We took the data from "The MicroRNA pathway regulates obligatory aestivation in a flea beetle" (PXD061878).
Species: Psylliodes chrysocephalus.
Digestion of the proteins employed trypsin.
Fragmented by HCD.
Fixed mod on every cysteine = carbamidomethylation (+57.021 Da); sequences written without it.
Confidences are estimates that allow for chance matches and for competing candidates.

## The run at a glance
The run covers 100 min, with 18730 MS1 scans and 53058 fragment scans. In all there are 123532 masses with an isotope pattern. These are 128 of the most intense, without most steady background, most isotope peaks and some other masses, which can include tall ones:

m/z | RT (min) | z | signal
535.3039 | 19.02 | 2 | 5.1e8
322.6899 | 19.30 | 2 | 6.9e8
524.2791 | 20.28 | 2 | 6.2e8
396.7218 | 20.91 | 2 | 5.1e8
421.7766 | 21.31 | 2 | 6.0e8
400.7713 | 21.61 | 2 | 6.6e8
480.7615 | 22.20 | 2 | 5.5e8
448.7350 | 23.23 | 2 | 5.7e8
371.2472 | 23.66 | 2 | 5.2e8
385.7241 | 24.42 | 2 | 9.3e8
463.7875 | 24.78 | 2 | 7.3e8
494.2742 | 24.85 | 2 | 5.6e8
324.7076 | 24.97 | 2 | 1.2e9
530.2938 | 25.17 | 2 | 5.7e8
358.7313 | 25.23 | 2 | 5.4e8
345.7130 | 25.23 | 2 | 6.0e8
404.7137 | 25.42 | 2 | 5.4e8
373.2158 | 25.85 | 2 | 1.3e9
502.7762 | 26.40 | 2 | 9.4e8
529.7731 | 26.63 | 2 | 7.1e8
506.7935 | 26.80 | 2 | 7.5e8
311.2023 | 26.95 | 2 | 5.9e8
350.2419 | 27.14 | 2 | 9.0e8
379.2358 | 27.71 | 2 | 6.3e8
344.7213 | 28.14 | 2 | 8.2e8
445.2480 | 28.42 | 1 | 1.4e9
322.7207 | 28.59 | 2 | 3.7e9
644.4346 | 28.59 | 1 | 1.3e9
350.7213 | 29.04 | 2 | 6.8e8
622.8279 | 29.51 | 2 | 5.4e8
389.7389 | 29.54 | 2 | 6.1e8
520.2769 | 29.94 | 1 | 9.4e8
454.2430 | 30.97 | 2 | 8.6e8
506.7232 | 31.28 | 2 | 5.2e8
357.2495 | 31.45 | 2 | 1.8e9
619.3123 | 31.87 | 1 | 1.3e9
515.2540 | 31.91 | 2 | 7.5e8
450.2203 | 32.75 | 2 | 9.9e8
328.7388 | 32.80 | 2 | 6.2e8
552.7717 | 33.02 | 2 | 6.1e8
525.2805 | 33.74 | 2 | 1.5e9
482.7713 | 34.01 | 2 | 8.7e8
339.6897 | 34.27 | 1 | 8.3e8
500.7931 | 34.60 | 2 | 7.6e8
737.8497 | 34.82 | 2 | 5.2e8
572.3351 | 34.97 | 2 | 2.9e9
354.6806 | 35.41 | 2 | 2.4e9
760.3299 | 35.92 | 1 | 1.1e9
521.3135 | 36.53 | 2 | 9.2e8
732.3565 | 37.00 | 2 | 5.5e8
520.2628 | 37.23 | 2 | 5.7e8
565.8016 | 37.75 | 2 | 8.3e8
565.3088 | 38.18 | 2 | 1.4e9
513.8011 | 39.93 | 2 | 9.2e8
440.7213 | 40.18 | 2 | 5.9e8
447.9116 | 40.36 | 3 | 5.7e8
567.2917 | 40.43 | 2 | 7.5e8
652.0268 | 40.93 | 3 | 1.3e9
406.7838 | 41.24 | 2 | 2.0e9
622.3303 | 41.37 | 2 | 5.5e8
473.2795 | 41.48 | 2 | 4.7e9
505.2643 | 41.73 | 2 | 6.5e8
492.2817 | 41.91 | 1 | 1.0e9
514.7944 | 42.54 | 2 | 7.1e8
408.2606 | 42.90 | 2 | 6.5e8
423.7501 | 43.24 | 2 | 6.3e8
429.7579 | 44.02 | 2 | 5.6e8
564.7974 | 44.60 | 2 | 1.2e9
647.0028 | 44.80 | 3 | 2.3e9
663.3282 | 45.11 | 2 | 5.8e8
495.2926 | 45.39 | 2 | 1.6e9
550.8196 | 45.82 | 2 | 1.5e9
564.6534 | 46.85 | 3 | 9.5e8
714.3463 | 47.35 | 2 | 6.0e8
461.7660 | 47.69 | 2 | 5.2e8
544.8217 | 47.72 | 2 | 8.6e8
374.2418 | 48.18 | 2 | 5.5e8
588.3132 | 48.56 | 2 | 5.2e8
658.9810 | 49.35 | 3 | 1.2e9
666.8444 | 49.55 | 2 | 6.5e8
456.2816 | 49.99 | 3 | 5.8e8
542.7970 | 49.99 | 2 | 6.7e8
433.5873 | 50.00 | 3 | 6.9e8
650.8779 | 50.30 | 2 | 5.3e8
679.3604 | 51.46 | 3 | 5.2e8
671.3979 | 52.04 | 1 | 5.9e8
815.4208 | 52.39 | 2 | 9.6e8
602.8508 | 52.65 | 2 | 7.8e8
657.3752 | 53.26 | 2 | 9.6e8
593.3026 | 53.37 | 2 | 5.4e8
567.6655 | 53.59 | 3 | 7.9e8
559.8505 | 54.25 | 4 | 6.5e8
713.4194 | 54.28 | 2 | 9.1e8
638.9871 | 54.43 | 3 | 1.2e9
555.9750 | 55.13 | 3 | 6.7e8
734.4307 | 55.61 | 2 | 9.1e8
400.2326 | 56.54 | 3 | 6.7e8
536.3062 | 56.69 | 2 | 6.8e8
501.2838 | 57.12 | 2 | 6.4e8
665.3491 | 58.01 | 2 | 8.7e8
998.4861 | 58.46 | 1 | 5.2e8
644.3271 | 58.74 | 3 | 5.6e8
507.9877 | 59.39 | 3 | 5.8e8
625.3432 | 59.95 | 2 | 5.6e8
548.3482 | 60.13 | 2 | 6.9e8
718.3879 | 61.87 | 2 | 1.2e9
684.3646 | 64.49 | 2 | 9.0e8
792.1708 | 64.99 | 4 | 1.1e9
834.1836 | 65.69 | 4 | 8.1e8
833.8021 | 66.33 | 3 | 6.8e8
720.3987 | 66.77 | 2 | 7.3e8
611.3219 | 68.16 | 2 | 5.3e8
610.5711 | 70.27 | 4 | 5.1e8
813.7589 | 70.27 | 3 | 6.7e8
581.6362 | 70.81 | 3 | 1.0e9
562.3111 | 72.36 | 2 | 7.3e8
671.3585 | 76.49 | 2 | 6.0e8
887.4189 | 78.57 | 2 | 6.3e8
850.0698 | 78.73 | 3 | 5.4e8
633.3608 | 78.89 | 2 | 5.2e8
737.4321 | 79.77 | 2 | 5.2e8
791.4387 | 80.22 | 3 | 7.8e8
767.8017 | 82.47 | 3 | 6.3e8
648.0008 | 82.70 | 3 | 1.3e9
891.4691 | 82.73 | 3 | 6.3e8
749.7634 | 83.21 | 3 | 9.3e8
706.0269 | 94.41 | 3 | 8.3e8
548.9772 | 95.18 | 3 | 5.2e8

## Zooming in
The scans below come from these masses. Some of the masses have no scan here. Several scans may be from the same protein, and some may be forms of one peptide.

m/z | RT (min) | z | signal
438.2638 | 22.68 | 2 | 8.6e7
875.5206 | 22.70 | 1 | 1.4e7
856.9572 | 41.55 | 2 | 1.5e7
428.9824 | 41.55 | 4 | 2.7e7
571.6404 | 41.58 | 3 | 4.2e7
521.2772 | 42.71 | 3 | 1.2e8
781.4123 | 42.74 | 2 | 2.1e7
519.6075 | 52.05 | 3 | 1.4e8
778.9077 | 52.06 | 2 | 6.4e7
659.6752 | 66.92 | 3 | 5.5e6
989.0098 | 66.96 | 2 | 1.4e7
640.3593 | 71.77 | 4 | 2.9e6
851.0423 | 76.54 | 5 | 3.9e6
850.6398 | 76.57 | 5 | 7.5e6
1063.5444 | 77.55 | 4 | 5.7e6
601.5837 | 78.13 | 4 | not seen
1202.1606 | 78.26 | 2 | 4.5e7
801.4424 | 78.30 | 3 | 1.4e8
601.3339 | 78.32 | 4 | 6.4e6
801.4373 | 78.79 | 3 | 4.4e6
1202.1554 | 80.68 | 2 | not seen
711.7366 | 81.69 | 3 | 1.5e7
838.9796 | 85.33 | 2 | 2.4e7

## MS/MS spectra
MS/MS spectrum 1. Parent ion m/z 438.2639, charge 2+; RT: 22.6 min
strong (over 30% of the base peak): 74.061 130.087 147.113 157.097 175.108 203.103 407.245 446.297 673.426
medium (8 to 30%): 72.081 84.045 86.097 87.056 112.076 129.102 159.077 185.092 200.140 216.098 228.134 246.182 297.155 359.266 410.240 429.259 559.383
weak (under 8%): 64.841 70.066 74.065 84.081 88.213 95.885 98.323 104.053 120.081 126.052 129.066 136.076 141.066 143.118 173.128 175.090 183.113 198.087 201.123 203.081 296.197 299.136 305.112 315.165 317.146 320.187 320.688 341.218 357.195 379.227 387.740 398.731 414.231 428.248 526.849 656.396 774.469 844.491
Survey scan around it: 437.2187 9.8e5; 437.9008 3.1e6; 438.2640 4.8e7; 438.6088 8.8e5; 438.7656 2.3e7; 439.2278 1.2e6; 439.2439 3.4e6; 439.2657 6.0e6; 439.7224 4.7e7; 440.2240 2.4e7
Best candidate: TTNISLVK - 0.99
Protein: Fatty acid synthase (PSYICH_LOCUS15116, A0A9P0DBQ1)
Annotation: 147.113 = y1+; 246.182 = y2+; 359.266 = y3+; 446.297 = y4+; 559.383 = y5+; 673.426 = y6+; 774.469 = y7+; 387.740 = y7++; 203.103 = b2+; 317.146 = b3+; 129.102 = y1-H2O+; 130.087 = y1-NH3+; 656.396 = y6-NH3+; 379.227 = y7-NH3++; 185.092 = b2-H2O+; 299.136 = b3-H2O+; 74.061 = a1+; 175.108 = a2+; 429.259 = precursor-H2O++; 173.128 = int. IS-CO; 183.113 = int. IS-H2O; 198.087 = int. TN-H2O; 200.140 = int. NI-CO; 201.123 = int. IS; 216.098 = int. TN; 228.134 = int. NI; 297.155 = int. NIS-H2O; 315.165 = int. NIS; 428.248 = int. NISL; 72.081 = imm(V); 84.081 = imm(K-NH3); 86.097 = imm(L/I); 87.056 = imm(N)

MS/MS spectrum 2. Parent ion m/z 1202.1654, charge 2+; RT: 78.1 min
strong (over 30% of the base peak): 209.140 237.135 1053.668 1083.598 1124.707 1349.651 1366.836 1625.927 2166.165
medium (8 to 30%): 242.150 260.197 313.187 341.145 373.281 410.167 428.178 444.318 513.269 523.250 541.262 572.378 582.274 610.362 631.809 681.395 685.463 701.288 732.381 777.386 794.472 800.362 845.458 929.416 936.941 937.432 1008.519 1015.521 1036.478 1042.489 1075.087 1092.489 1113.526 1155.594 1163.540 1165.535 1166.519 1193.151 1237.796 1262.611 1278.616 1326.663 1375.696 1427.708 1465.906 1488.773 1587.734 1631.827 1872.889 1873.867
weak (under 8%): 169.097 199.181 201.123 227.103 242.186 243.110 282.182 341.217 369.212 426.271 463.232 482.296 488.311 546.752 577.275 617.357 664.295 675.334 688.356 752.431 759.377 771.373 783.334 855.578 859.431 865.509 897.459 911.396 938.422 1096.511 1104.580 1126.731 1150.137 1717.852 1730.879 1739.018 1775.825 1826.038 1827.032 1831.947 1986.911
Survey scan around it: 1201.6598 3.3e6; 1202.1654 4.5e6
Best candidate: HVPENSICVEIAPTGLLQAILK with an M+1 precursor - 0.99
Protein: Fatty acid synthase (PSYICH_LOCUS15116, A0A9P0DBQ1)
Annotation: 260.197 = y2+; 373.281 = y3+; 444.318 = y4+; 572.378 = y5+; 685.463 = y6+; 855.578 = y8+; 1053.668 = y10+; 1124.707 = y11+; 1237.796 = y12+; 1366.836 = y13+; 1465.906 = y14+; 1625.927 = y15+; 1739.018 = y16+; 1826.038 = y17+; 2166.165 = y20+; 1083.598 = y20++; 237.135 = b2+; 463.232 = b4+; 577.275 = b5+; 664.295 = b6+; 777.386 = b7+; 937.432 = b8+; 1036.478 = b9+; 1165.535 = b10+; 1278.616 = b11+; 1349.651 = b12+; 675.334 = b12++; 1717.852 = b16+; 859.431 = b16++; 1015.521 = b19++; 242.186 = y2-H2O+; 1075.087 = y20-NH3++; 759.377 = b7-H2O+; 1587.734 = b15-NH3+; 209.140 = a2+; 1193.151 = precursor-NH3++; 169.097 = int. AP; 201.123 = int. SI; 227.103 = int. PE; 242.150 = int. LQ; 282.182 = int. IAP; 313.187 = int. LQA; 341.145 = int. PEN; 369.212 = int. PTGL; 426.271 = int. LLQA; 428.178 = int. PENS; 482.296 = int. PTGLL; 541.262 = int. PENSI; 1827.032 = y17+ 13C

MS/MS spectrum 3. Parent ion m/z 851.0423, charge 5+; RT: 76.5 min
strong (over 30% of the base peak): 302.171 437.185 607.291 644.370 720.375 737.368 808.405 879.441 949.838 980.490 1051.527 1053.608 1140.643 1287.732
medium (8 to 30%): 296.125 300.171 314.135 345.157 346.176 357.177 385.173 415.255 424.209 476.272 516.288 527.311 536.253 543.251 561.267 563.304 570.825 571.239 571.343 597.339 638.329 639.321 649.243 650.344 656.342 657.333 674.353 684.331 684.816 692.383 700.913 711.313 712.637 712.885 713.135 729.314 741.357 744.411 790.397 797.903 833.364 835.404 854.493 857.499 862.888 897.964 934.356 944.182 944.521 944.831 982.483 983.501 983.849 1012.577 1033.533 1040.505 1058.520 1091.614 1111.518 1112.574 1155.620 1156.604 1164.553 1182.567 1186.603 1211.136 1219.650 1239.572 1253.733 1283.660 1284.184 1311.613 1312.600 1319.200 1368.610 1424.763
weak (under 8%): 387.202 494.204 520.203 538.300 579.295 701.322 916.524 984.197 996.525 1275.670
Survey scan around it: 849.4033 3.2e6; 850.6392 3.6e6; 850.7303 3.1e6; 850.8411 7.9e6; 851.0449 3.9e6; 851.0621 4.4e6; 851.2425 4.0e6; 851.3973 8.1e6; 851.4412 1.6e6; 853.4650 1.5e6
Best candidate: WISSSIPESAWGTPLAQQSSAAYHVNNLLSPVLFHEALK with an M+2 precursor - 0.90
Protein: Fatty acid synthase (PSYICH_LOCUS15116, A0A9P0DBQ1)
Annotation: 597.339 = y5+; 744.411 = y6+; 857.499 = y7+; 1053.608 = y9+; 527.311 = y9++; 1140.643 = y10+; 570.825 = y10++; 1253.733 = y11+; 1155.620 = y21++; 1219.650 = y22++; 1283.660 = y23++; 1319.200 = y24++; 949.838 = y26+++; 300.171 = b2+; 387.202 = b3+; 561.267 = b5+; 674.353 = b6+; 1058.520 = b10+; 1211.136 = y22-NH3++; 543.251 = b5-H2O+; 656.342 = b6-H2O+; 1040.505 = b10-H2O+; 296.125 = int. PES-H2O; 314.135 = int. PES; 345.157 = int. SAW; 385.173 = int. PESA; 538.300 = int. PLAQQ

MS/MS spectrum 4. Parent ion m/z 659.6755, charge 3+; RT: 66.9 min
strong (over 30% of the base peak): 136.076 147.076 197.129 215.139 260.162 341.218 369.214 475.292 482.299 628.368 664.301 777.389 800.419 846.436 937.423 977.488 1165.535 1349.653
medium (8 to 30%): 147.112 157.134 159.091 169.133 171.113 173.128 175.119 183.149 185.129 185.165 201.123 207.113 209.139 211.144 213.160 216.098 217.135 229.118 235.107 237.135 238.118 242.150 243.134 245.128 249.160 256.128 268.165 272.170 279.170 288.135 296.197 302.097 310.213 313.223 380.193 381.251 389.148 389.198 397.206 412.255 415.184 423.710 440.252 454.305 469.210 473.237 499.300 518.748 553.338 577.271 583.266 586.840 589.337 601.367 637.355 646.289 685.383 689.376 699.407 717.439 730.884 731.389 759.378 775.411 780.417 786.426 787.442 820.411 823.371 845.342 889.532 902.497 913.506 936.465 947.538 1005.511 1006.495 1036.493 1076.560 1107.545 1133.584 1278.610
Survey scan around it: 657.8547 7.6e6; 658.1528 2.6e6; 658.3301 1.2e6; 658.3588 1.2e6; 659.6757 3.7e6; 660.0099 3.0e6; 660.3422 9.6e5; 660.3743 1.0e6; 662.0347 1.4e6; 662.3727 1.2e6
Best candidate: HVPENSICVEIAPTGLLQ - 0.99
Protein: Fatty acid synthase (PSYICH_LOCUS15116, A0A9P0DBQ1)
Annotation: 147.076 = y1+; 260.162 = y2+; 628.368 = y6+; 699.407 = y7+; 237.135 = b2+; 577.271 = b5+; 664.301 = b6+; 777.389 = b7+; 389.198 = b7++; 937.423 = b8+; 469.210 = b8++; 1036.493 = b9+; 518.748 = b9++; 1165.535 = b10+; 583.266 = b10++; 1278.610 = b11+; 1349.653 = b12+; 242.150 = y2-H2O+; 243.134 = y2-NH3+; 412.255 = y4-H2O+; 646.289 = b6-H2O+; 759.378 = b7-H2O+; 380.193 = b7-H2O++; 209.139 = a2+; 238.118 = int. PTG-H2O; 256.128 = int. PTG; 369.214 = int. PTGL; 389.148 = int. CVE; 482.299 = int. PTGLL

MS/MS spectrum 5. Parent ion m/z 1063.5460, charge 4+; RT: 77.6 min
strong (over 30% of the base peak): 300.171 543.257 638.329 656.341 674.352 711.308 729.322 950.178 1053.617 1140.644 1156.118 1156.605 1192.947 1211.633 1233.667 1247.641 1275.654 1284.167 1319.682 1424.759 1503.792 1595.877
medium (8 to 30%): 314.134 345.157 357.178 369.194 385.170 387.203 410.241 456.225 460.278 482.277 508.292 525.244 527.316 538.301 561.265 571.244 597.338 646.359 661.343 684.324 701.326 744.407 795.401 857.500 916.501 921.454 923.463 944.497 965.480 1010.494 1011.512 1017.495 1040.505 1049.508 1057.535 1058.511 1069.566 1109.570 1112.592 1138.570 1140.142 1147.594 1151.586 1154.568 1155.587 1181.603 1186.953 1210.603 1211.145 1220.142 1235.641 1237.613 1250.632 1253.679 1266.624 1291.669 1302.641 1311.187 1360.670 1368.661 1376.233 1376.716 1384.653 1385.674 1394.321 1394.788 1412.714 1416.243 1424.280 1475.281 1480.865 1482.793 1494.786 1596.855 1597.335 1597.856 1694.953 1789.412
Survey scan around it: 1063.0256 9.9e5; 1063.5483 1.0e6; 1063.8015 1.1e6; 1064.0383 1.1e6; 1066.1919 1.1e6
Best candidate: WISSSIPESAWGTPLAQQSSAAYHVN[Deamidated]NLLSPVLFHEALK with an M+1 precursor - 0.75 / WISSSIPESAWGTPLAQQSSAAYHVNN[Deamidated]LLSPVLFHEALK with an M+1 precursor - 0.10
Protein: Fatty acid synthase (PSYICH_LOCUS15116, A0A9P0DBQ1)
Annotation under the best match: 460.278 = y4+; 597.338 = y5+; 744.407 = y6+; 857.500 = y7+; 1053.617 = y9+; 527.316 = y9++; 1140.644 = y10+; 1480.865 = y13+; 1595.877 = y14+; 1694.953 = y15+; 916.501 = y16++; 1112.592 = y20++; 1156.118 = y21++; 1220.142 = y22++; 1284.167 = y23++; 1319.682 = y24++; 1376.233 = y25++; 1424.759 = y26++; 950.178 = y26+++; 1475.281 = y27++; 1503.792 = y28++; 1596.855 = y29++; 1192.947 = y33+++; 300.171 = b2+; 387.203 = b3+; 561.265 = b5+; 674.352 = b6+; 1058.511 = b10+; 1385.674 = b26++; 1147.594 = y21-NH3++; 1211.145 = y22-H2O++; 1211.633 = y22-NH3++; 1275.654 = y23-NH3++; 1311.187 = y24-NH3++; 1416.243 = y26-NH3++; 1494.786 = y28-H2O++; 369.194 = b3-H2O+; 456.225 = b4-H2O+; 543.257 = b5-H2O+; 656.341 = b6-H2O+; 1040.505 = b10-H2O+; 1384.653 = b13-H2O+; 646.359 = a6+; 314.134 = int. PES; 345.157 = int. SAW; 385.170 = int. PESA; 410.241 = int. PLAQ; 538.301 = int. PLAQQ

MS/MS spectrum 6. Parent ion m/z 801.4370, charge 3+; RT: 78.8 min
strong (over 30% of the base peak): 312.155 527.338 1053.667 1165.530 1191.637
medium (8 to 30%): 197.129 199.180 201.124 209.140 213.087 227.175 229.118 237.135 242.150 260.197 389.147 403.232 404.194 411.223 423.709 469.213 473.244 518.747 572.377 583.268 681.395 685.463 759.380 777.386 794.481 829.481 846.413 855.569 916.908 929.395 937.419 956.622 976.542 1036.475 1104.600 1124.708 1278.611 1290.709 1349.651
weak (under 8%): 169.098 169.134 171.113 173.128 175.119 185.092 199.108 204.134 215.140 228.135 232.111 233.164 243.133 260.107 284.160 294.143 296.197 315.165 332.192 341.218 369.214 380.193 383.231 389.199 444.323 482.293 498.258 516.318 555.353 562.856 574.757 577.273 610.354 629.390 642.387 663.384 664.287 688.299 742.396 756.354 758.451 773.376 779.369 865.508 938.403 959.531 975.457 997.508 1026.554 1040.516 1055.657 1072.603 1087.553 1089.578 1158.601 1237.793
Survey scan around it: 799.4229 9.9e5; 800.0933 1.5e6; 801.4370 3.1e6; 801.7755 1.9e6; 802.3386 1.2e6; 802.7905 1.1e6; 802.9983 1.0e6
Compared with scan 4, this peptide measures about 425.28 Da heavier. Recurring here: scan 4's b7++, b8+, b8++, b9++, b10+, b10++, b11+ and b12+. Moved by the same mass: that scan's y2+ to 685.463 (y6+ here), y6+ to 1053.667 (y10+ here), y7+ to 1124.708 (y11+ here).
Best candidate: HVPENSICVEIAPTGLLQAILK - 0.90
Protein: Fatty acid synthase (PSYICH_LOCUS15116, A0A9P0DBQ1)
Annotation: 260.197 = y2+; 444.323 = y4+; 572.377 = y5+; 685.463 = y6+; 855.569 = y8+; 956.622 = y9+; 1053.667 = y10+; 527.338 = y10++; 1124.708 = y11+; 562.856 = y11++; 1237.793 = y12+; 237.135 = b2+; 577.273 = b5+; 777.386 = b7+; 389.199 = b7++; 937.419 = b8+; 469.213 = b8++; 518.747 = b9++; 1165.530 = b10+; 583.268 = b10++; 1278.611 = b11+; 1349.651 = b12+; 555.353 = y5-NH3+; 1026.554 = y19-NH3++; 759.380 = b7-H2O+; 380.193 = b7-H2O++; 574.757 = b10-NH3++; 209.140 = a2+; 169.098 = int. AP; 169.134 = int. VP-CO; 171.113 = int. GL; 173.128 = int. SI-CO; 197.129 = int. VP; 199.108 = int. PT; 199.180 = int. LL-CO; 201.124 = int. SI; 215.140 = int. EI-CO; 227.175 = int. LL; 229.118 = int. VE; 232.111 = int. CV-CO; 242.150 = int. LQ; 243.133 = int. EI; 260.107 = int. CV; 315.165 = int. NSI; 369.214 = int. PTGL; 383.231 = int. IAPT; 389.147 = int. CVE; 411.223 = int. EIAP; 610.354 = int. PTGLLQ

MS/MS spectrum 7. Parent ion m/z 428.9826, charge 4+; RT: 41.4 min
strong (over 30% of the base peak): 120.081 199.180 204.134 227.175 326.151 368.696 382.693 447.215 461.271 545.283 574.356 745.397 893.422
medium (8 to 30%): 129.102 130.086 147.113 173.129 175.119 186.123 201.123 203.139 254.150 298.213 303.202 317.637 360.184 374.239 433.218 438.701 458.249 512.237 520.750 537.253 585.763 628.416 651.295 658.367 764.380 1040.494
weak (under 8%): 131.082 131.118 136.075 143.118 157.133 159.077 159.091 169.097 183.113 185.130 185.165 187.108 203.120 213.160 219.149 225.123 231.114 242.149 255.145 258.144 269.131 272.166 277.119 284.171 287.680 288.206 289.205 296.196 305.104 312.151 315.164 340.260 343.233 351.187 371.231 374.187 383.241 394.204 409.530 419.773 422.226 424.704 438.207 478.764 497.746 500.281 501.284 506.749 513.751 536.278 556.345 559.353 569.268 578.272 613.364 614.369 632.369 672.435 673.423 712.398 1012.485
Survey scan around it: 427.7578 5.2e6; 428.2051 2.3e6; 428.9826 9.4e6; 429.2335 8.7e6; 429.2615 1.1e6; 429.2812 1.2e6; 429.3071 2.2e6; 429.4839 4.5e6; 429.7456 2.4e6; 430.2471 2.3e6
Best candidate: RGHADNLEFVLSAVGK - 0.99
Protein: Fatty acid synthase (PSYICH_LOCUS15116, A0A9P0DBQ1)
Annotation: 147.113 = y1+; 204.134 = y2+; 303.202 = y3+; 374.239 = y4+; 461.271 = y5+; 574.356 = y6+; 287.680 = y6++; 673.423 = y7+; 351.187 = b3+; 422.226 = b4+; 537.253 = b5+; 269.131 = b5++; 651.295 = b6+; 326.151 = b6++; 764.380 = b7+; 382.693 = b7++; 893.422 = b8+; 447.215 = b8++; 1040.494 = b9+; 520.750 = b9++; 129.102 = y1-H2O+; 130.086 = y1-NH3+; 186.123 = y2-H2O+; 187.108 = y2-NH3+; 556.345 = y6-H2O+; 317.637 = b6-NH3++; 438.207 = b8-H2O++; 438.701 = b8-NH3++; 512.237 = b9-NH3++; 131.082 = int. SA-CO; 159.077 = int. SA; 173.129 = int. LS-CO; 183.113 = int. LS-H2O; 185.165 = int. VL-CO; 201.123 = int. LS; 213.160 = int. VL; 258.144 = int. SAV; 277.119 = int. EF; 315.164 = int. SAVG; 371.231 = int. VLSA; 120.081 = imm(F)

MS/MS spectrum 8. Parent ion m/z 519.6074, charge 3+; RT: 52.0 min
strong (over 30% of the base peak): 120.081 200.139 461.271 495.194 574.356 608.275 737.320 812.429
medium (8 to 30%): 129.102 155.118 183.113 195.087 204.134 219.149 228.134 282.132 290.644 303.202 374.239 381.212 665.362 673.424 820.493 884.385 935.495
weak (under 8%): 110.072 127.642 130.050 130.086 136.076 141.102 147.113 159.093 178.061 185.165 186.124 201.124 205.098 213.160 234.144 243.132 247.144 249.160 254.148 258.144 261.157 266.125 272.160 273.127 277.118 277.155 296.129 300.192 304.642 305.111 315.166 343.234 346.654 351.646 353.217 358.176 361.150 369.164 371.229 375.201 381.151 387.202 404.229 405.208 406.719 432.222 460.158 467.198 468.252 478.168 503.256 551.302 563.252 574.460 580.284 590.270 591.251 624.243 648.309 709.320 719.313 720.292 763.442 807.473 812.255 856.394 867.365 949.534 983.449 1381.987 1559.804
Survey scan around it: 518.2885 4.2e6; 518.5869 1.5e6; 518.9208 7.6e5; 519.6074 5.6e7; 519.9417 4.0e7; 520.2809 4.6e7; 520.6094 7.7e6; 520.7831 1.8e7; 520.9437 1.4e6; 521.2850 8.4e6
Compared with scan 7, this peptide measures about 156.10 Da lighter. Recurring here: that scan's y1+, y2+, y3+, y4+, y5+, y6+ and y7+. Shifted by that mass: that scan's b3+ to 195.087 (b2+ here), b4+ to 266.125 (b3+ here), b5+ to 381.151 (b4+ here), b6+ to 495.194 (b5+ here), b7+ to 608.275 (b6+ here).
Best candidate: GHADNLEFVLSAVGK - 0.99
Protein: Fatty acid synthase (PSYICH_LOCUS15116, A0A9P0DBQ1)
Annotation: 147.113 = y1+; 204.134 = y2+; 303.202 = y3+; 374.239 = y4+; 461.271 = y5+; 574.356 = y6+; 673.424 = y7+; 820.493 = y8+; 949.534 = y9+; 195.087 = b2+; 266.125 = b3+; 381.151 = b4+; 495.194 = b5+; 608.275 = b6+; 304.642 = b6++; 737.320 = b7+; 369.164 = b7++; 884.385 = b8+; 983.449 = b9+; 129.102 = y1-H2O+; 130.086 = y1-NH3+; 186.124 = y2-H2O+; 478.168 = b5-NH3+; 590.270 = b6-H2O+; 591.251 = b6-NH3+; 296.129 = b6-NH3++; 719.313 = b7-H2O+; 720.292 = b7-NH3+; 867.365 = b8-NH3+; 467.198 = a5+; 580.284 = a6+; 856.394 = a8+; 183.113 = int. LS-H2O; 185.165 = int. VL-CO; 200.139 = int. NL-CO; 201.124 = int. LS; 213.160 = int. VL; 219.149 = int. FV-CO; 228.134 = int. NL; 243.132 = int. LE; 247.144 = int. FV; 254.148 = int. LSA-H2O; 258.144 = int. SAV; 272.160 = int. LSA; 277.118 = int. EF; 300.192 = int. VLS; 315.166 = int. SAVG; 371.229 = int. VLSA; 110.072 = imm(H); 120.081 = imm(F)

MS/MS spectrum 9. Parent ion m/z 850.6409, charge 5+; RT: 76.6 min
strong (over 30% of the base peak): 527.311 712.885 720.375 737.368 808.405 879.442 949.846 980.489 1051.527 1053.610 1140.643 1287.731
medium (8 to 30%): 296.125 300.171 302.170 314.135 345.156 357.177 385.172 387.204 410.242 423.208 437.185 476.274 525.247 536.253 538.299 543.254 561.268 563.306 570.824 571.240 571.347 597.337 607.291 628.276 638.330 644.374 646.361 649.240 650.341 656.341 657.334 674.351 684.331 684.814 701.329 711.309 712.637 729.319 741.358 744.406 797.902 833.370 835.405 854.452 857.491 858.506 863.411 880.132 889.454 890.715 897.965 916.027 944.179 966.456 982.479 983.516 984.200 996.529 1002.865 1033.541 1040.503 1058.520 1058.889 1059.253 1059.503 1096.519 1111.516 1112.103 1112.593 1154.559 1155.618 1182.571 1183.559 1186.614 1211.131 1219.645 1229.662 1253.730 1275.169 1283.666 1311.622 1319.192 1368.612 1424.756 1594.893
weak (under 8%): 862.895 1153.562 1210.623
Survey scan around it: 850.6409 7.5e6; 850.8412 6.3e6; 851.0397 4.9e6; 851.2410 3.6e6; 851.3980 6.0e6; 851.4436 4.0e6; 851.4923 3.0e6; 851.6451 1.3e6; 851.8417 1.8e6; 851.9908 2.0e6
Best candidate: WISSSIPESAWGTPLAQQSSAAYHVNNLLSPVLFHEALK - 0.99
Protein: Fatty acid synthase (PSYICH_LOCUS15116, A0A9P0DBQ1)
Annotation: 597.337 = y5+; 744.406 = y6+; 857.491 = y7+; 1053.610 = y9+; 527.311 = y9++; 1140.643 = y10+; 570.824 = y10++; 1253.730 = y11+; 1594.893 = y14+; 1112.103 = y20++; 1155.618 = y21++; 1219.645 = y22++; 1283.666 = y23++; 1319.192 = y24++; 949.846 = y26+++; 300.171 = b2+; 387.204 = b3+; 561.268 = b5+; 674.351 = b6+; 1058.520 = b10+; 1211.131 = y22-NH3++; 1275.169 = y23-NH3++; 543.254 = b5-H2O+; 656.341 = b6-H2O+; 1040.503 = b10-H2O+; 646.361 = a6+; 296.125 = int. PES-H2O; 314.135 = int. PES; 345.156 = int. SAW; 385.172 = int. PESA; 410.242 = int. PLAQ; 538.299 = int. PLAQQ; 628.276 = int. PESAWG

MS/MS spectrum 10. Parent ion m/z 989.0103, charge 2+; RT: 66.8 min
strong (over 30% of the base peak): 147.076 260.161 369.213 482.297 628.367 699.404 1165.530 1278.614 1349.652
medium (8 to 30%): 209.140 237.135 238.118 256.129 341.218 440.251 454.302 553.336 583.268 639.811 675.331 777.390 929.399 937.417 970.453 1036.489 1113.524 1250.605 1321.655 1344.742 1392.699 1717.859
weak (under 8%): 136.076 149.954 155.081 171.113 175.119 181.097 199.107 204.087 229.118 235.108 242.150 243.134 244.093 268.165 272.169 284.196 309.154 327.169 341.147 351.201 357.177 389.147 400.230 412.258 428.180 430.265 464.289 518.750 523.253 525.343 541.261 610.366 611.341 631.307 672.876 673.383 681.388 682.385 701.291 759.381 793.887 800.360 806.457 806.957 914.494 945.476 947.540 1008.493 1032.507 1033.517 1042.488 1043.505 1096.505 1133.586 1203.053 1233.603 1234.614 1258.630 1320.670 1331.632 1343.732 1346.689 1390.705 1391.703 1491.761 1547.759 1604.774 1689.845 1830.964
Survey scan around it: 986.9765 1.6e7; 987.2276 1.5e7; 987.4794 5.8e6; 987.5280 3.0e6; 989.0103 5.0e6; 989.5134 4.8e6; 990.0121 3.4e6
The same neutral mass as scan 4, at another charge and at about the same time. The peaks in common include scan 4's b10+, b10++, b11+, b12+, y1+, y2+, y6+ and y7+.
Best candidate: HVPENSICVEIAPTGLLQ - 0.99
Protein: Fatty acid synthase (PSYICH_LOCUS15116, A0A9P0DBQ1)
Annotation: 147.076 = y1+; 260.161 = y2+; 430.265 = y4+; 628.367 = y6+; 699.404 = y7+; 237.135 = b2+; 777.390 = b7+; 937.417 = b8+; 1036.489 = b9+; 518.750 = b9++; 1165.530 = b10+; 583.268 = b10++; 1278.614 = b11+; 639.811 = b11++; 1349.652 = b12+; 675.331 = b12++; 1547.759 = b14+; 1604.774 = b15+; 1717.859 = b16+; 242.150 = y2-H2O+; 243.134 = y2-NH3+; 412.258 = y4-H2O+; 611.341 = y6-NH3+; 681.388 = y7-H2O+; 759.381 = b7-H2O+; 1331.632 = b12-H2O+; 793.887 = b15-H2O++; 209.140 = a2+; 1008.493 = a9+; 1321.655 = a12+; 171.113 = int. GL; 181.097 = int. PT-H2O; 199.107 = int. PT; 229.118 = int. VE; 238.118 = int. PTG-H2O; 244.093 = int. EN; 256.129 = int. PTG; 284.196 = int. GLL; 327.169 = int. APTG; 341.147 = int. PEN; 369.213 = int. PTGL; 389.147 = int. CVE; 428.180 = int. PENS; 482.297 = int. PTGLL; 541.261 = int. PENSI; 701.291 = int. PENSIC

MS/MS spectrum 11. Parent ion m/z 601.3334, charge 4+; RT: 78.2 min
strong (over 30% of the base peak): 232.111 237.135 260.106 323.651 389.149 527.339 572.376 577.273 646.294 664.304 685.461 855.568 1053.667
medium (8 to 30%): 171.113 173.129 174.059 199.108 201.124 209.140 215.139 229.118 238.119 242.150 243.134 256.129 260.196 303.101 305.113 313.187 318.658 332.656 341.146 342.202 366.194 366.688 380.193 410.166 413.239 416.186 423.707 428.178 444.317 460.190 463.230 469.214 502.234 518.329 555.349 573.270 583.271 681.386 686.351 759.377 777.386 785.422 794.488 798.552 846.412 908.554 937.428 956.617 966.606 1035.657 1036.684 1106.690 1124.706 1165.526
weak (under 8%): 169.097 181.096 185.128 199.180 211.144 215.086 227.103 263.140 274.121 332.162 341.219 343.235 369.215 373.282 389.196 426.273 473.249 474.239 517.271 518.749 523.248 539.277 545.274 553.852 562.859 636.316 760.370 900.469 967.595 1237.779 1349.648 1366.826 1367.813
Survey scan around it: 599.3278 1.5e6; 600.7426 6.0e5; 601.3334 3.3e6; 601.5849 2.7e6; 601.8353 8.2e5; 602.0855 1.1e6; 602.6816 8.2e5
Same neutral mass as scan 6, at another charge. Shared peaks include that scan's y6+, y8+, y9+, y10+, y10++, y11+, y11++ and y12+.
Best candidate: HVPENSICVEIAPTGLLQAILK - 0.99
Protein: Fatty acid synthase (PSYICH_LOCUS15116, A0A9P0DBQ1)
Annotation: 260.196 = y2+; 373.282 = y3+; 444.317 = y4+; 572.376 = y5+; 685.461 = y6+; 343.235 = y6++; 798.552 = y7+; 855.568 = y8+; 956.617 = y9+; 1053.667 = y10+; 527.339 = y10++; 1124.706 = y11+; 562.859 = y11++; 1237.779 = y12+; 1366.826 = y13+; 237.135 = b2+; 463.230 = b4+; 577.273 = b5+; 664.304 = b6+; 332.656 = b6++; 777.386 = b7+; 389.196 = b7++; 937.428 = b8+; 469.214 = b8++; 518.749 = b9++; 1165.526 = b10+; 583.271 = b10++; 1349.648 = b12+; 555.349 = y5-NH3+; 1035.657 = y10-H2O+; 518.329 = y10-H2O++; 1106.690 = y11-H2O+; 553.852 = y11-H2O++; 646.294 = b6-H2O+; 323.651 = b6-H2O++; 759.377 = b7-H2O+; 760.370 = b7-NH3+; 380.193 = b7-H2O++; 209.140 = a2+; 169.097 = int. AP; 171.113 = int. GL; 173.129 = int. SI-CO; 181.096 = int. PT-H2O; 185.128 = int. IA; 199.108 = int. PT; 201.124 = int. SI; 215.139 = int. EI-CO; 227.103 = int. PE; 229.118 = int. VE; 232.111 = int. CV-CO; 238.119 = int. PTG-H2O; 242.150 = int. LQ; 243.134 = int. EI; 256.129 = int. PTG; 260.106 = int. CV; 274.121 = int. IC; 313.187 = int. LQA; 341.146 = int. PEN; 342.202 = int. VEI; 369.215 = int. PTGL; 389.149 = int. CVE; 413.239 = int. VEIA; 426.273 = int. LLQA; 428.178 = int. PENS; 502.234 = int. ICVE

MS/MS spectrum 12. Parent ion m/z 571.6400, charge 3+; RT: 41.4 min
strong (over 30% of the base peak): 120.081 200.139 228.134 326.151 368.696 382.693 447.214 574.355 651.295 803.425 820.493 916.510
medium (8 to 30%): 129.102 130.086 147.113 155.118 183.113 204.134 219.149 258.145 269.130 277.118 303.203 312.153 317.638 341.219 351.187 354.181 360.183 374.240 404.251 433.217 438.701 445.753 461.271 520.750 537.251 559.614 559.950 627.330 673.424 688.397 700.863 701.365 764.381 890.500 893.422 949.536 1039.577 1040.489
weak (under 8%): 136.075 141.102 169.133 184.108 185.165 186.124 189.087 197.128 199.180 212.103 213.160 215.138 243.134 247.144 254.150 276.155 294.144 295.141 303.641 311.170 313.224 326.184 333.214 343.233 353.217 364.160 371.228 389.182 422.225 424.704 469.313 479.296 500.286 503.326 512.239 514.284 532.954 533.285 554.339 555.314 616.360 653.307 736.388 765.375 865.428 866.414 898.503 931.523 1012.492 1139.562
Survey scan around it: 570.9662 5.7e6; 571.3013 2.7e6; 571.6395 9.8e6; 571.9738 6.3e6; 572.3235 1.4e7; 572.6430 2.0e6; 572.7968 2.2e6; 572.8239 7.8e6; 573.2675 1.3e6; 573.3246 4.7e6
Same neutral mass as scan 7, in a different charge state and at about the same time. Recurring here: scan 7's b9++, y1+, y2+, y3+, y4+, y5+, y6+ and y7+.
Best candidate: RGHADNLEFVLSAVGK - 0.99
Protein: Fatty acid synthase (PSYICH_LOCUS15116, A0A9P0DBQ1)
Annotation: 147.113 = y1+; 204.134 = y2+; 303.203 = y3+; 374.240 = y4+; 461.271 = y5+; 574.355 = y6+; 673.424 = y7+; 820.493 = y8+; 949.536 = y9+; 351.187 = b3+; 422.225 = b4+; 537.251 = b5+; 269.130 = b5++; 651.295 = b6+; 326.151 = b6++; 764.381 = b7+; 382.693 = b7++; 893.422 = b8+; 447.214 = b8++; 1040.489 = b9+; 520.750 = b9++; 1139.562 = b10+; 129.102 = y1-H2O+; 130.086 = y1-NH3+; 186.124 = y2-H2O+; 931.523 = y9-H2O+; 317.638 = b6-NH3++; 438.701 = b8-NH3++; 512.239 = b9-NH3++; 736.388 = a7+; 865.428 = a8+; 1012.492 = a9+; 185.165 = int. VL-CO; 200.139 = int. NL-CO; 213.160 = int. VL; 215.138 = int. LE-CO; 219.149 = int. FV-CO; 228.134 = int. NL; 243.134 = int. LE; 247.144 = int. FV; 258.145 = int. SAV; 277.118 = int. EF; 371.228 = int. VLSA; 120.081 = imm(F)

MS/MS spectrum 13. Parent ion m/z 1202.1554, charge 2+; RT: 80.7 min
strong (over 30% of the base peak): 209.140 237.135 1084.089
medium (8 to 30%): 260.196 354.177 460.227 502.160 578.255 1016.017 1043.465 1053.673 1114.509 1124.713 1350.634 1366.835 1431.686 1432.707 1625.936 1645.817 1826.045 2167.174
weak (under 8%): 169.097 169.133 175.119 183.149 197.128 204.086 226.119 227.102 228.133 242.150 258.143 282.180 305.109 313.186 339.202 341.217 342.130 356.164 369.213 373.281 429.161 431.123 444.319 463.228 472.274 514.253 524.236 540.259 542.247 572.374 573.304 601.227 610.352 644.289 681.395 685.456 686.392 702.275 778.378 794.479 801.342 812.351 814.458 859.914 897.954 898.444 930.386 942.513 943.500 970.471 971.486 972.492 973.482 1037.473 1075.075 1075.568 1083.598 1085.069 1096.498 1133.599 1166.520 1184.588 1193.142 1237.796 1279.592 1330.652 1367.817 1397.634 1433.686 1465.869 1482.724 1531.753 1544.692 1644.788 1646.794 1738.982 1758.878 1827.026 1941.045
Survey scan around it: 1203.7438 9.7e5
Relative to scan 11, the neutral mass is about 0.99 Da heavier. Recurring here: scan 11's y3+, y4+, y5+, y6+, y10+, y11+, y12+ and y13+. Moved by the same mass: that scan's b5+ to 578.255, b7+ to 778.378, b10+ to 1166.520, b12+ to 1350.634.
Best candidate: HVPEN[Deamidated]SICVEIAPTGLLQAILK - 0.99
Protein: Fatty acid synthase (PSYICH_LOCUS15116, A0A9P0DBQ1)
Annotation: 260.196 = y2+; 373.281 = y3+; 444.319 = y4+; 572.374 = y5+; 685.456 = y6+; 1053.673 = y10+; 1124.713 = y11+; 1237.796 = y12+; 1366.835 = y13+; 1625.936 = y15+; 1738.982 = y16+; 1826.045 = y17+; 1941.045 = y18+; 2167.174 = y20+; 1084.089 = y20++; 237.135 = b2+; 463.228 = b4+; 578.255 = b5+; 778.378 = b7+; 1037.473 = b9+; 1166.520 = b10+; 1279.592 = b11+; 1350.634 = b12+; 859.914 = b16++; 1016.017 = b19++; 1075.075 = y20-H2O++; 1075.568 = y20-NH3++; 971.486 = b18-H2O++; 209.140 = a2+; 1193.142 = precursor-H2O++; 169.097 = int. AP; 169.133 = int. VP-CO; 197.128 = int. VP; 227.102 = int. PE; 242.150 = int. LQ; 282.180 = int. IAP; 313.186 = int. LQA; 342.130 = int. PEN[Deamidated]; 369.213 = int. PTGL; 429.161 = int. PEN[Deamidated]S; 542.247 = int. PEN[Deamidated]SI; 610.352 = int. PTGLLQ; 702.275 = int. PEN[Deamidated]SIC

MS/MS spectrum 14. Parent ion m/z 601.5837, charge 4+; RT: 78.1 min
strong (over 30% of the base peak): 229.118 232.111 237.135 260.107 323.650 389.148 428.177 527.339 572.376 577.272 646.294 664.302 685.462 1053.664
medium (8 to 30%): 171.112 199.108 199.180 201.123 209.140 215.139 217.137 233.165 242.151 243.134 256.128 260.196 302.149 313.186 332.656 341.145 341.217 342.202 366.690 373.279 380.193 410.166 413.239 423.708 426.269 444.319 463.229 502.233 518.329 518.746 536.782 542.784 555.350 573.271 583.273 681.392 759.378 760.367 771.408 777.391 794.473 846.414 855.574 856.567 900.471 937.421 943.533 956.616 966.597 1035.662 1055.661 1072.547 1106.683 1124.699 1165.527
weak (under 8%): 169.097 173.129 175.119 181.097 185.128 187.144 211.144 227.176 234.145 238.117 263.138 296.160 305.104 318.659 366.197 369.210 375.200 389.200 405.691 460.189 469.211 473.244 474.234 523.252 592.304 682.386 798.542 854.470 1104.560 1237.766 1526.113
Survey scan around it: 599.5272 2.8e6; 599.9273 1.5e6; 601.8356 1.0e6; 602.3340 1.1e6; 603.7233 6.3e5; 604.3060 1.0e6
Best candidate: HVPENSICVEIAPTGLLQAILK with an M+1 precursor - 0.99
Protein: Fatty acid synthase (PSYICH_LOCUS15116, A0A9P0DBQ1)
Annotation: 260.196 = y2+; 373.279 = y3+; 187.144 = y3++; 444.319 = y4+; 572.376 = y5+; 685.462 = y6+; 798.542 = y7+; 855.574 = y8+; 956.616 = y9+; 1053.664 = y10+; 527.339 = y10++; 1124.699 = y11+; 1237.766 = y12+; 237.135 = b2+; 463.229 = b4+; 577.272 = b5+; 664.302 = b6+; 332.656 = b6++; 777.391 = b7+; 389.200 = b7++; 937.421 = b8+; 469.211 = b8++; 518.746 = b9++; 1165.527 = b10+; 583.273 = b10++; 555.350 = y5-NH3+; 1035.662 = y10-H2O+; 518.329 = y10-H2O++; 1106.683 = y11-H2O+; 646.294 = b6-H2O+; 323.650 = b6-H2O++; 759.378 = b7-H2O+; 760.367 = b7-NH3+; 380.193 = b7-H2O++; 209.140 = a2+; 169.097 = int. AP; 171.112 = int. GL; 173.129 = int. SI-CO; 181.097 = int. PT-H2O; 185.128 = int. IA; 199.108 = int. PT; 199.180 = int. LL-CO; 201.123 = int. SI; 215.139 = int. EI-CO; 227.176 = int. LL; 229.118 = int. VE; 232.111 = int. CV-CO; 238.117 = int. PTG-H2O; 242.151 = int. LQ; 243.134 = int. EI; 256.128 = int. PTG; 260.107 = int. CV; 313.186 = int. LQA; 341.145 = int. PEN; 342.202 = int. VEI; 369.210 = int. PTGL; 389.148 = int. CVE; 413.239 = int. VEIA; 426.269 = int. LLQA; 428.177 = int. PENS; 502.233 = int. ICVE

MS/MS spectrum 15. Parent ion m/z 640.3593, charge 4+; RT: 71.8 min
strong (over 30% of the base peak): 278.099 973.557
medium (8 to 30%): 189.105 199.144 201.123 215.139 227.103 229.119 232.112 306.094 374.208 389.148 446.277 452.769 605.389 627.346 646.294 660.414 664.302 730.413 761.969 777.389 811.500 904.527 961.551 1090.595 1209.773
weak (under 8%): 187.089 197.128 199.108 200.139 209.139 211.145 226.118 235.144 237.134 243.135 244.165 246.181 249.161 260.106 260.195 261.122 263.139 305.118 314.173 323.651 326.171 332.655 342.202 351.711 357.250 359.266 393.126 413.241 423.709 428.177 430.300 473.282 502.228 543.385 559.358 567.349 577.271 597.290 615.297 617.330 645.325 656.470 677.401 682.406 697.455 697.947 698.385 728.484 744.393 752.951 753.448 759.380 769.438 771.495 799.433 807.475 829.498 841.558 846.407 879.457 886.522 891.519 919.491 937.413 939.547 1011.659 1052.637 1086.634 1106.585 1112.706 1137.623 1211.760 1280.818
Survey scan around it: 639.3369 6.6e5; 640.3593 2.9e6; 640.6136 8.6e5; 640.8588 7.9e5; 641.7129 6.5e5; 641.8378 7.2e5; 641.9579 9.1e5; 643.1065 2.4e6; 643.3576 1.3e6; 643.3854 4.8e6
Against scan 11, this peptide measures about 156.10 Da heavier. The peaks in common include scan 11's b2+, b5+, b6+, b6++, b7+ and b8+. Moved by the same mass: scan 11's y5+ to 728.484 (y6+ here), y6+ to 841.558 (y7+ here), y8+ to 1011.659 (y9+ here), y9+ to 1112.706 (y10+ here), y10+ to 1209.773 (y11+ here).
Best candidate: HVPENSICVEIAPTGLLQAILKR - 0.99
Protein: Fatty acid synthase (PSYICH_LOCUS15116, A0A9P0DBQ1)
Annotation: 728.484 = y6+; 841.558 = y7+; 1011.659 = y9+; 1112.706 = y10+; 1209.773 = y11+; 605.389 = y11++; 1280.818 = y12+; 697.455 = y13++; 761.969 = y14++; 811.500 = y15++; 891.519 = y16++; 237.134 = b2+; 577.271 = b5+; 664.302 = b6+; 332.655 = b6++; 777.389 = b7+; 937.413 = b8+; 200.139 = y3-NH3++; 752.951 = y14-H2O++; 753.448 = y14-NH3++; 939.547 = y17-NH3++; 646.294 = b6-H2O+; 323.651 = b6-H2O++; 759.380 = b7-H2O+; 209.139 = a2+; 314.173 = int. EIA; 326.171 = int. VPE; 342.202 = int. VEI; 389.148 = int. CVE; 413.241 = int. VEIA; 428.177 = int. PENS; 502.228 = int. ICVE

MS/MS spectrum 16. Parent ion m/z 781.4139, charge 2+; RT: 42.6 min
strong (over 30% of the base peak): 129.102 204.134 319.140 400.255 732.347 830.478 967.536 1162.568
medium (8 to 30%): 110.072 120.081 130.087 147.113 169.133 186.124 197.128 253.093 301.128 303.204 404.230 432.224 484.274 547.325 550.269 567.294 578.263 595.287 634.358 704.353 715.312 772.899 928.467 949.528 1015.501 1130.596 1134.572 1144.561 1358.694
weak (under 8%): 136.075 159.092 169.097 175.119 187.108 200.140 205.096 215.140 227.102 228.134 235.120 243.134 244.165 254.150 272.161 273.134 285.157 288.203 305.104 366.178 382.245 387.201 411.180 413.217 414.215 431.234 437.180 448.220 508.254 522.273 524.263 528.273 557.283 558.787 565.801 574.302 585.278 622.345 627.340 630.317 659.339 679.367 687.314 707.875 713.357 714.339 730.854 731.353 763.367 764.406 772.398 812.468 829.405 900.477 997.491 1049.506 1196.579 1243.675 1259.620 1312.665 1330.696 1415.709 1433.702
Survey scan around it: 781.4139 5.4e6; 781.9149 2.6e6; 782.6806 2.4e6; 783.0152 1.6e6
Best candidate: FGNLYHPVSFPVGK - 0.99
Protein: Fatty acid synthase (PSYICH_LOCUS15116, A0A9P0DBQ1)
Annotation: 147.113 = y1+; 204.134 = y2+; 303.204 = y3+; 400.255 = y4+; 547.325 = y5+; 634.358 = y6+; 830.478 = y8+; 967.536 = y9+; 484.274 = y9++; 1130.596 = y10+; 565.801 = y10++; 1243.675 = y11+; 622.345 = y11++; 679.367 = y12++; 707.875 = y13++; 205.096 = b2+; 319.140 = b3+; 432.224 = b4+; 595.287 = b5+; 732.347 = b6+; 829.405 = b7+; 928.467 = b8+; 1015.501 = b9+; 508.254 = b9++; 1162.568 = b10+; 1259.620 = b11+; 630.317 = b11++; 1358.694 = b12+; 1415.709 = b13+; 129.102 = y1-H2O+; 130.087 = y1-NH3+; 186.124 = y2-H2O+; 187.108 = y2-NH3+; 382.245 = y4-H2O+; 812.468 = y8-H2O+; 949.528 = y9-H2O+; 301.128 = b3-H2O+; 414.215 = b4-H2O+; 578.263 = b5-NH3+; 714.339 = b6-H2O+; 715.312 = b6-NH3+; 997.491 = b9-H2O+; 1144.561 = b10-H2O+; 404.230 = a4+; 567.294 = a5+; 704.353 = a6+; 900.477 = a8+; 1134.572 = a10+; 1330.696 = a12+; 772.398 = precursor-H2O++; 772.899 = precursor-NH3++; 169.133 = int. PV-CO; 197.128 = int. PV; 200.140 = int. NL-CO; 228.134 = int. NL; 235.120 = int. HP; 254.150 = int. PVG; 285.157 = int. GNL; 448.220 = int. GNLY; 110.072 = imm(H); 120.081 = imm(F); 136.075 = imm(Y)

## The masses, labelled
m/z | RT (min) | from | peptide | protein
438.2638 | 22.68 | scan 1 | TTNISLVK | Fatty acid synthase (A0A9P0DBQ1)
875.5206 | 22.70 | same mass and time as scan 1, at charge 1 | TTNISLVK | Fatty acid synthase (A0A9P0DBQ1)
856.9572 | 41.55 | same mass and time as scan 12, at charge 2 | RGHADNLEFVLSAVGK | Fatty acid synthase (A0A9P0DBQ1)
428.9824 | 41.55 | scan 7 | RGHADNLEFVLSAVGK | Fatty acid synthase (A0A9P0DBQ1)
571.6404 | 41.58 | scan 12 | RGHADNLEFVLSAVGK | Fatty acid synthase (A0A9P0DBQ1)
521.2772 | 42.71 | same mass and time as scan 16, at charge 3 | FGNLYHPVSFPVGK | Fatty acid synthase (A0A9P0DBQ1)
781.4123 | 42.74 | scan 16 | FGNLYHPVSFPVGK | Fatty acid synthase (A0A9P0DBQ1)
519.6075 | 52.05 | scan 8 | GHADNLEFVLSAVGK | Fatty acid synthase (A0A9P0DBQ1)
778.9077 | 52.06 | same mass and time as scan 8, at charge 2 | GHADNLEFVLSAVGK | Fatty acid synthase (A0A9P0DBQ1)
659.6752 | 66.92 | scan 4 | HVPENSICVEIAPTGLLQ | Fatty acid synthase (A0A9P0DBQ1)
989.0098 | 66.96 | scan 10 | HVPENSICVEIAPTGLLQ | Fatty acid synthase (A0A9P0DBQ1)
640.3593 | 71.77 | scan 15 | HVPENSICVEIAPTGLLQAILKR | Fatty acid synthase (A0A9P0DBQ1)
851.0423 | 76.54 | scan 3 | WISSSIPESAWGTPLAQQSSAAYHVNNLLSPVLFHEALK with an M+2 precursor | Fatty acid synthase (A0A9P0DBQ1)
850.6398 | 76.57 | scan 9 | WISSSIPESAWGTPLAQQSSAAYHVNNLLSPVLFHEALK | Fatty acid synthase (A0A9P0DBQ1)
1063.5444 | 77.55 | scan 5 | WISSSIPESAWGTPLAQQSSAAYHVN[Deamidated]NLLSPVLFHEALK with an M+1 precursor (uncertain) | Fatty acid synthase (A0A9P0DBQ1)
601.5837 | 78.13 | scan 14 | HVPENSICVEIAPTGLLQAILK with an M+1 precursor | Fatty acid synthase (A0A9P0DBQ1)
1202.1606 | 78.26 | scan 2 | HVPENSICVEIAPTGLLQAILK with an M+1 precursor | Fatty acid synthase (A0A9P0DBQ1)
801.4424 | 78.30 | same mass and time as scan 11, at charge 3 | HVPENSICVEIAPTGLLQAILK | Fatty acid synthase (A0A9P0DBQ1)
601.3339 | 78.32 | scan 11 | HVPENSICVEIAPTGLLQAILK | Fatty acid synthase (A0A9P0DBQ1)
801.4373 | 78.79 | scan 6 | HVPENSICVEIAPTGLLQAILK | Fatty acid synthase (A0A9P0DBQ1)
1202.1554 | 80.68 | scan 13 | HVPEN[Deamidated]SICVEIAPTGLLQAILK | Fatty acid synthase (A0A9P0DBQ1)
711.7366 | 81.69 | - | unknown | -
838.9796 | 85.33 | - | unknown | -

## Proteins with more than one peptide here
- Scans 1, 2, 3, 4, 5, 6, 7, 8, 9, 10, 11, 12, 13, 14, 15 and 16: 8 peptides of Fatty acid synthase (PSYICH_LOCUS15116, A0A9P0DBQ1). These scans cover residues 726-787, 793-816 and 826-839 of its 2380 residues.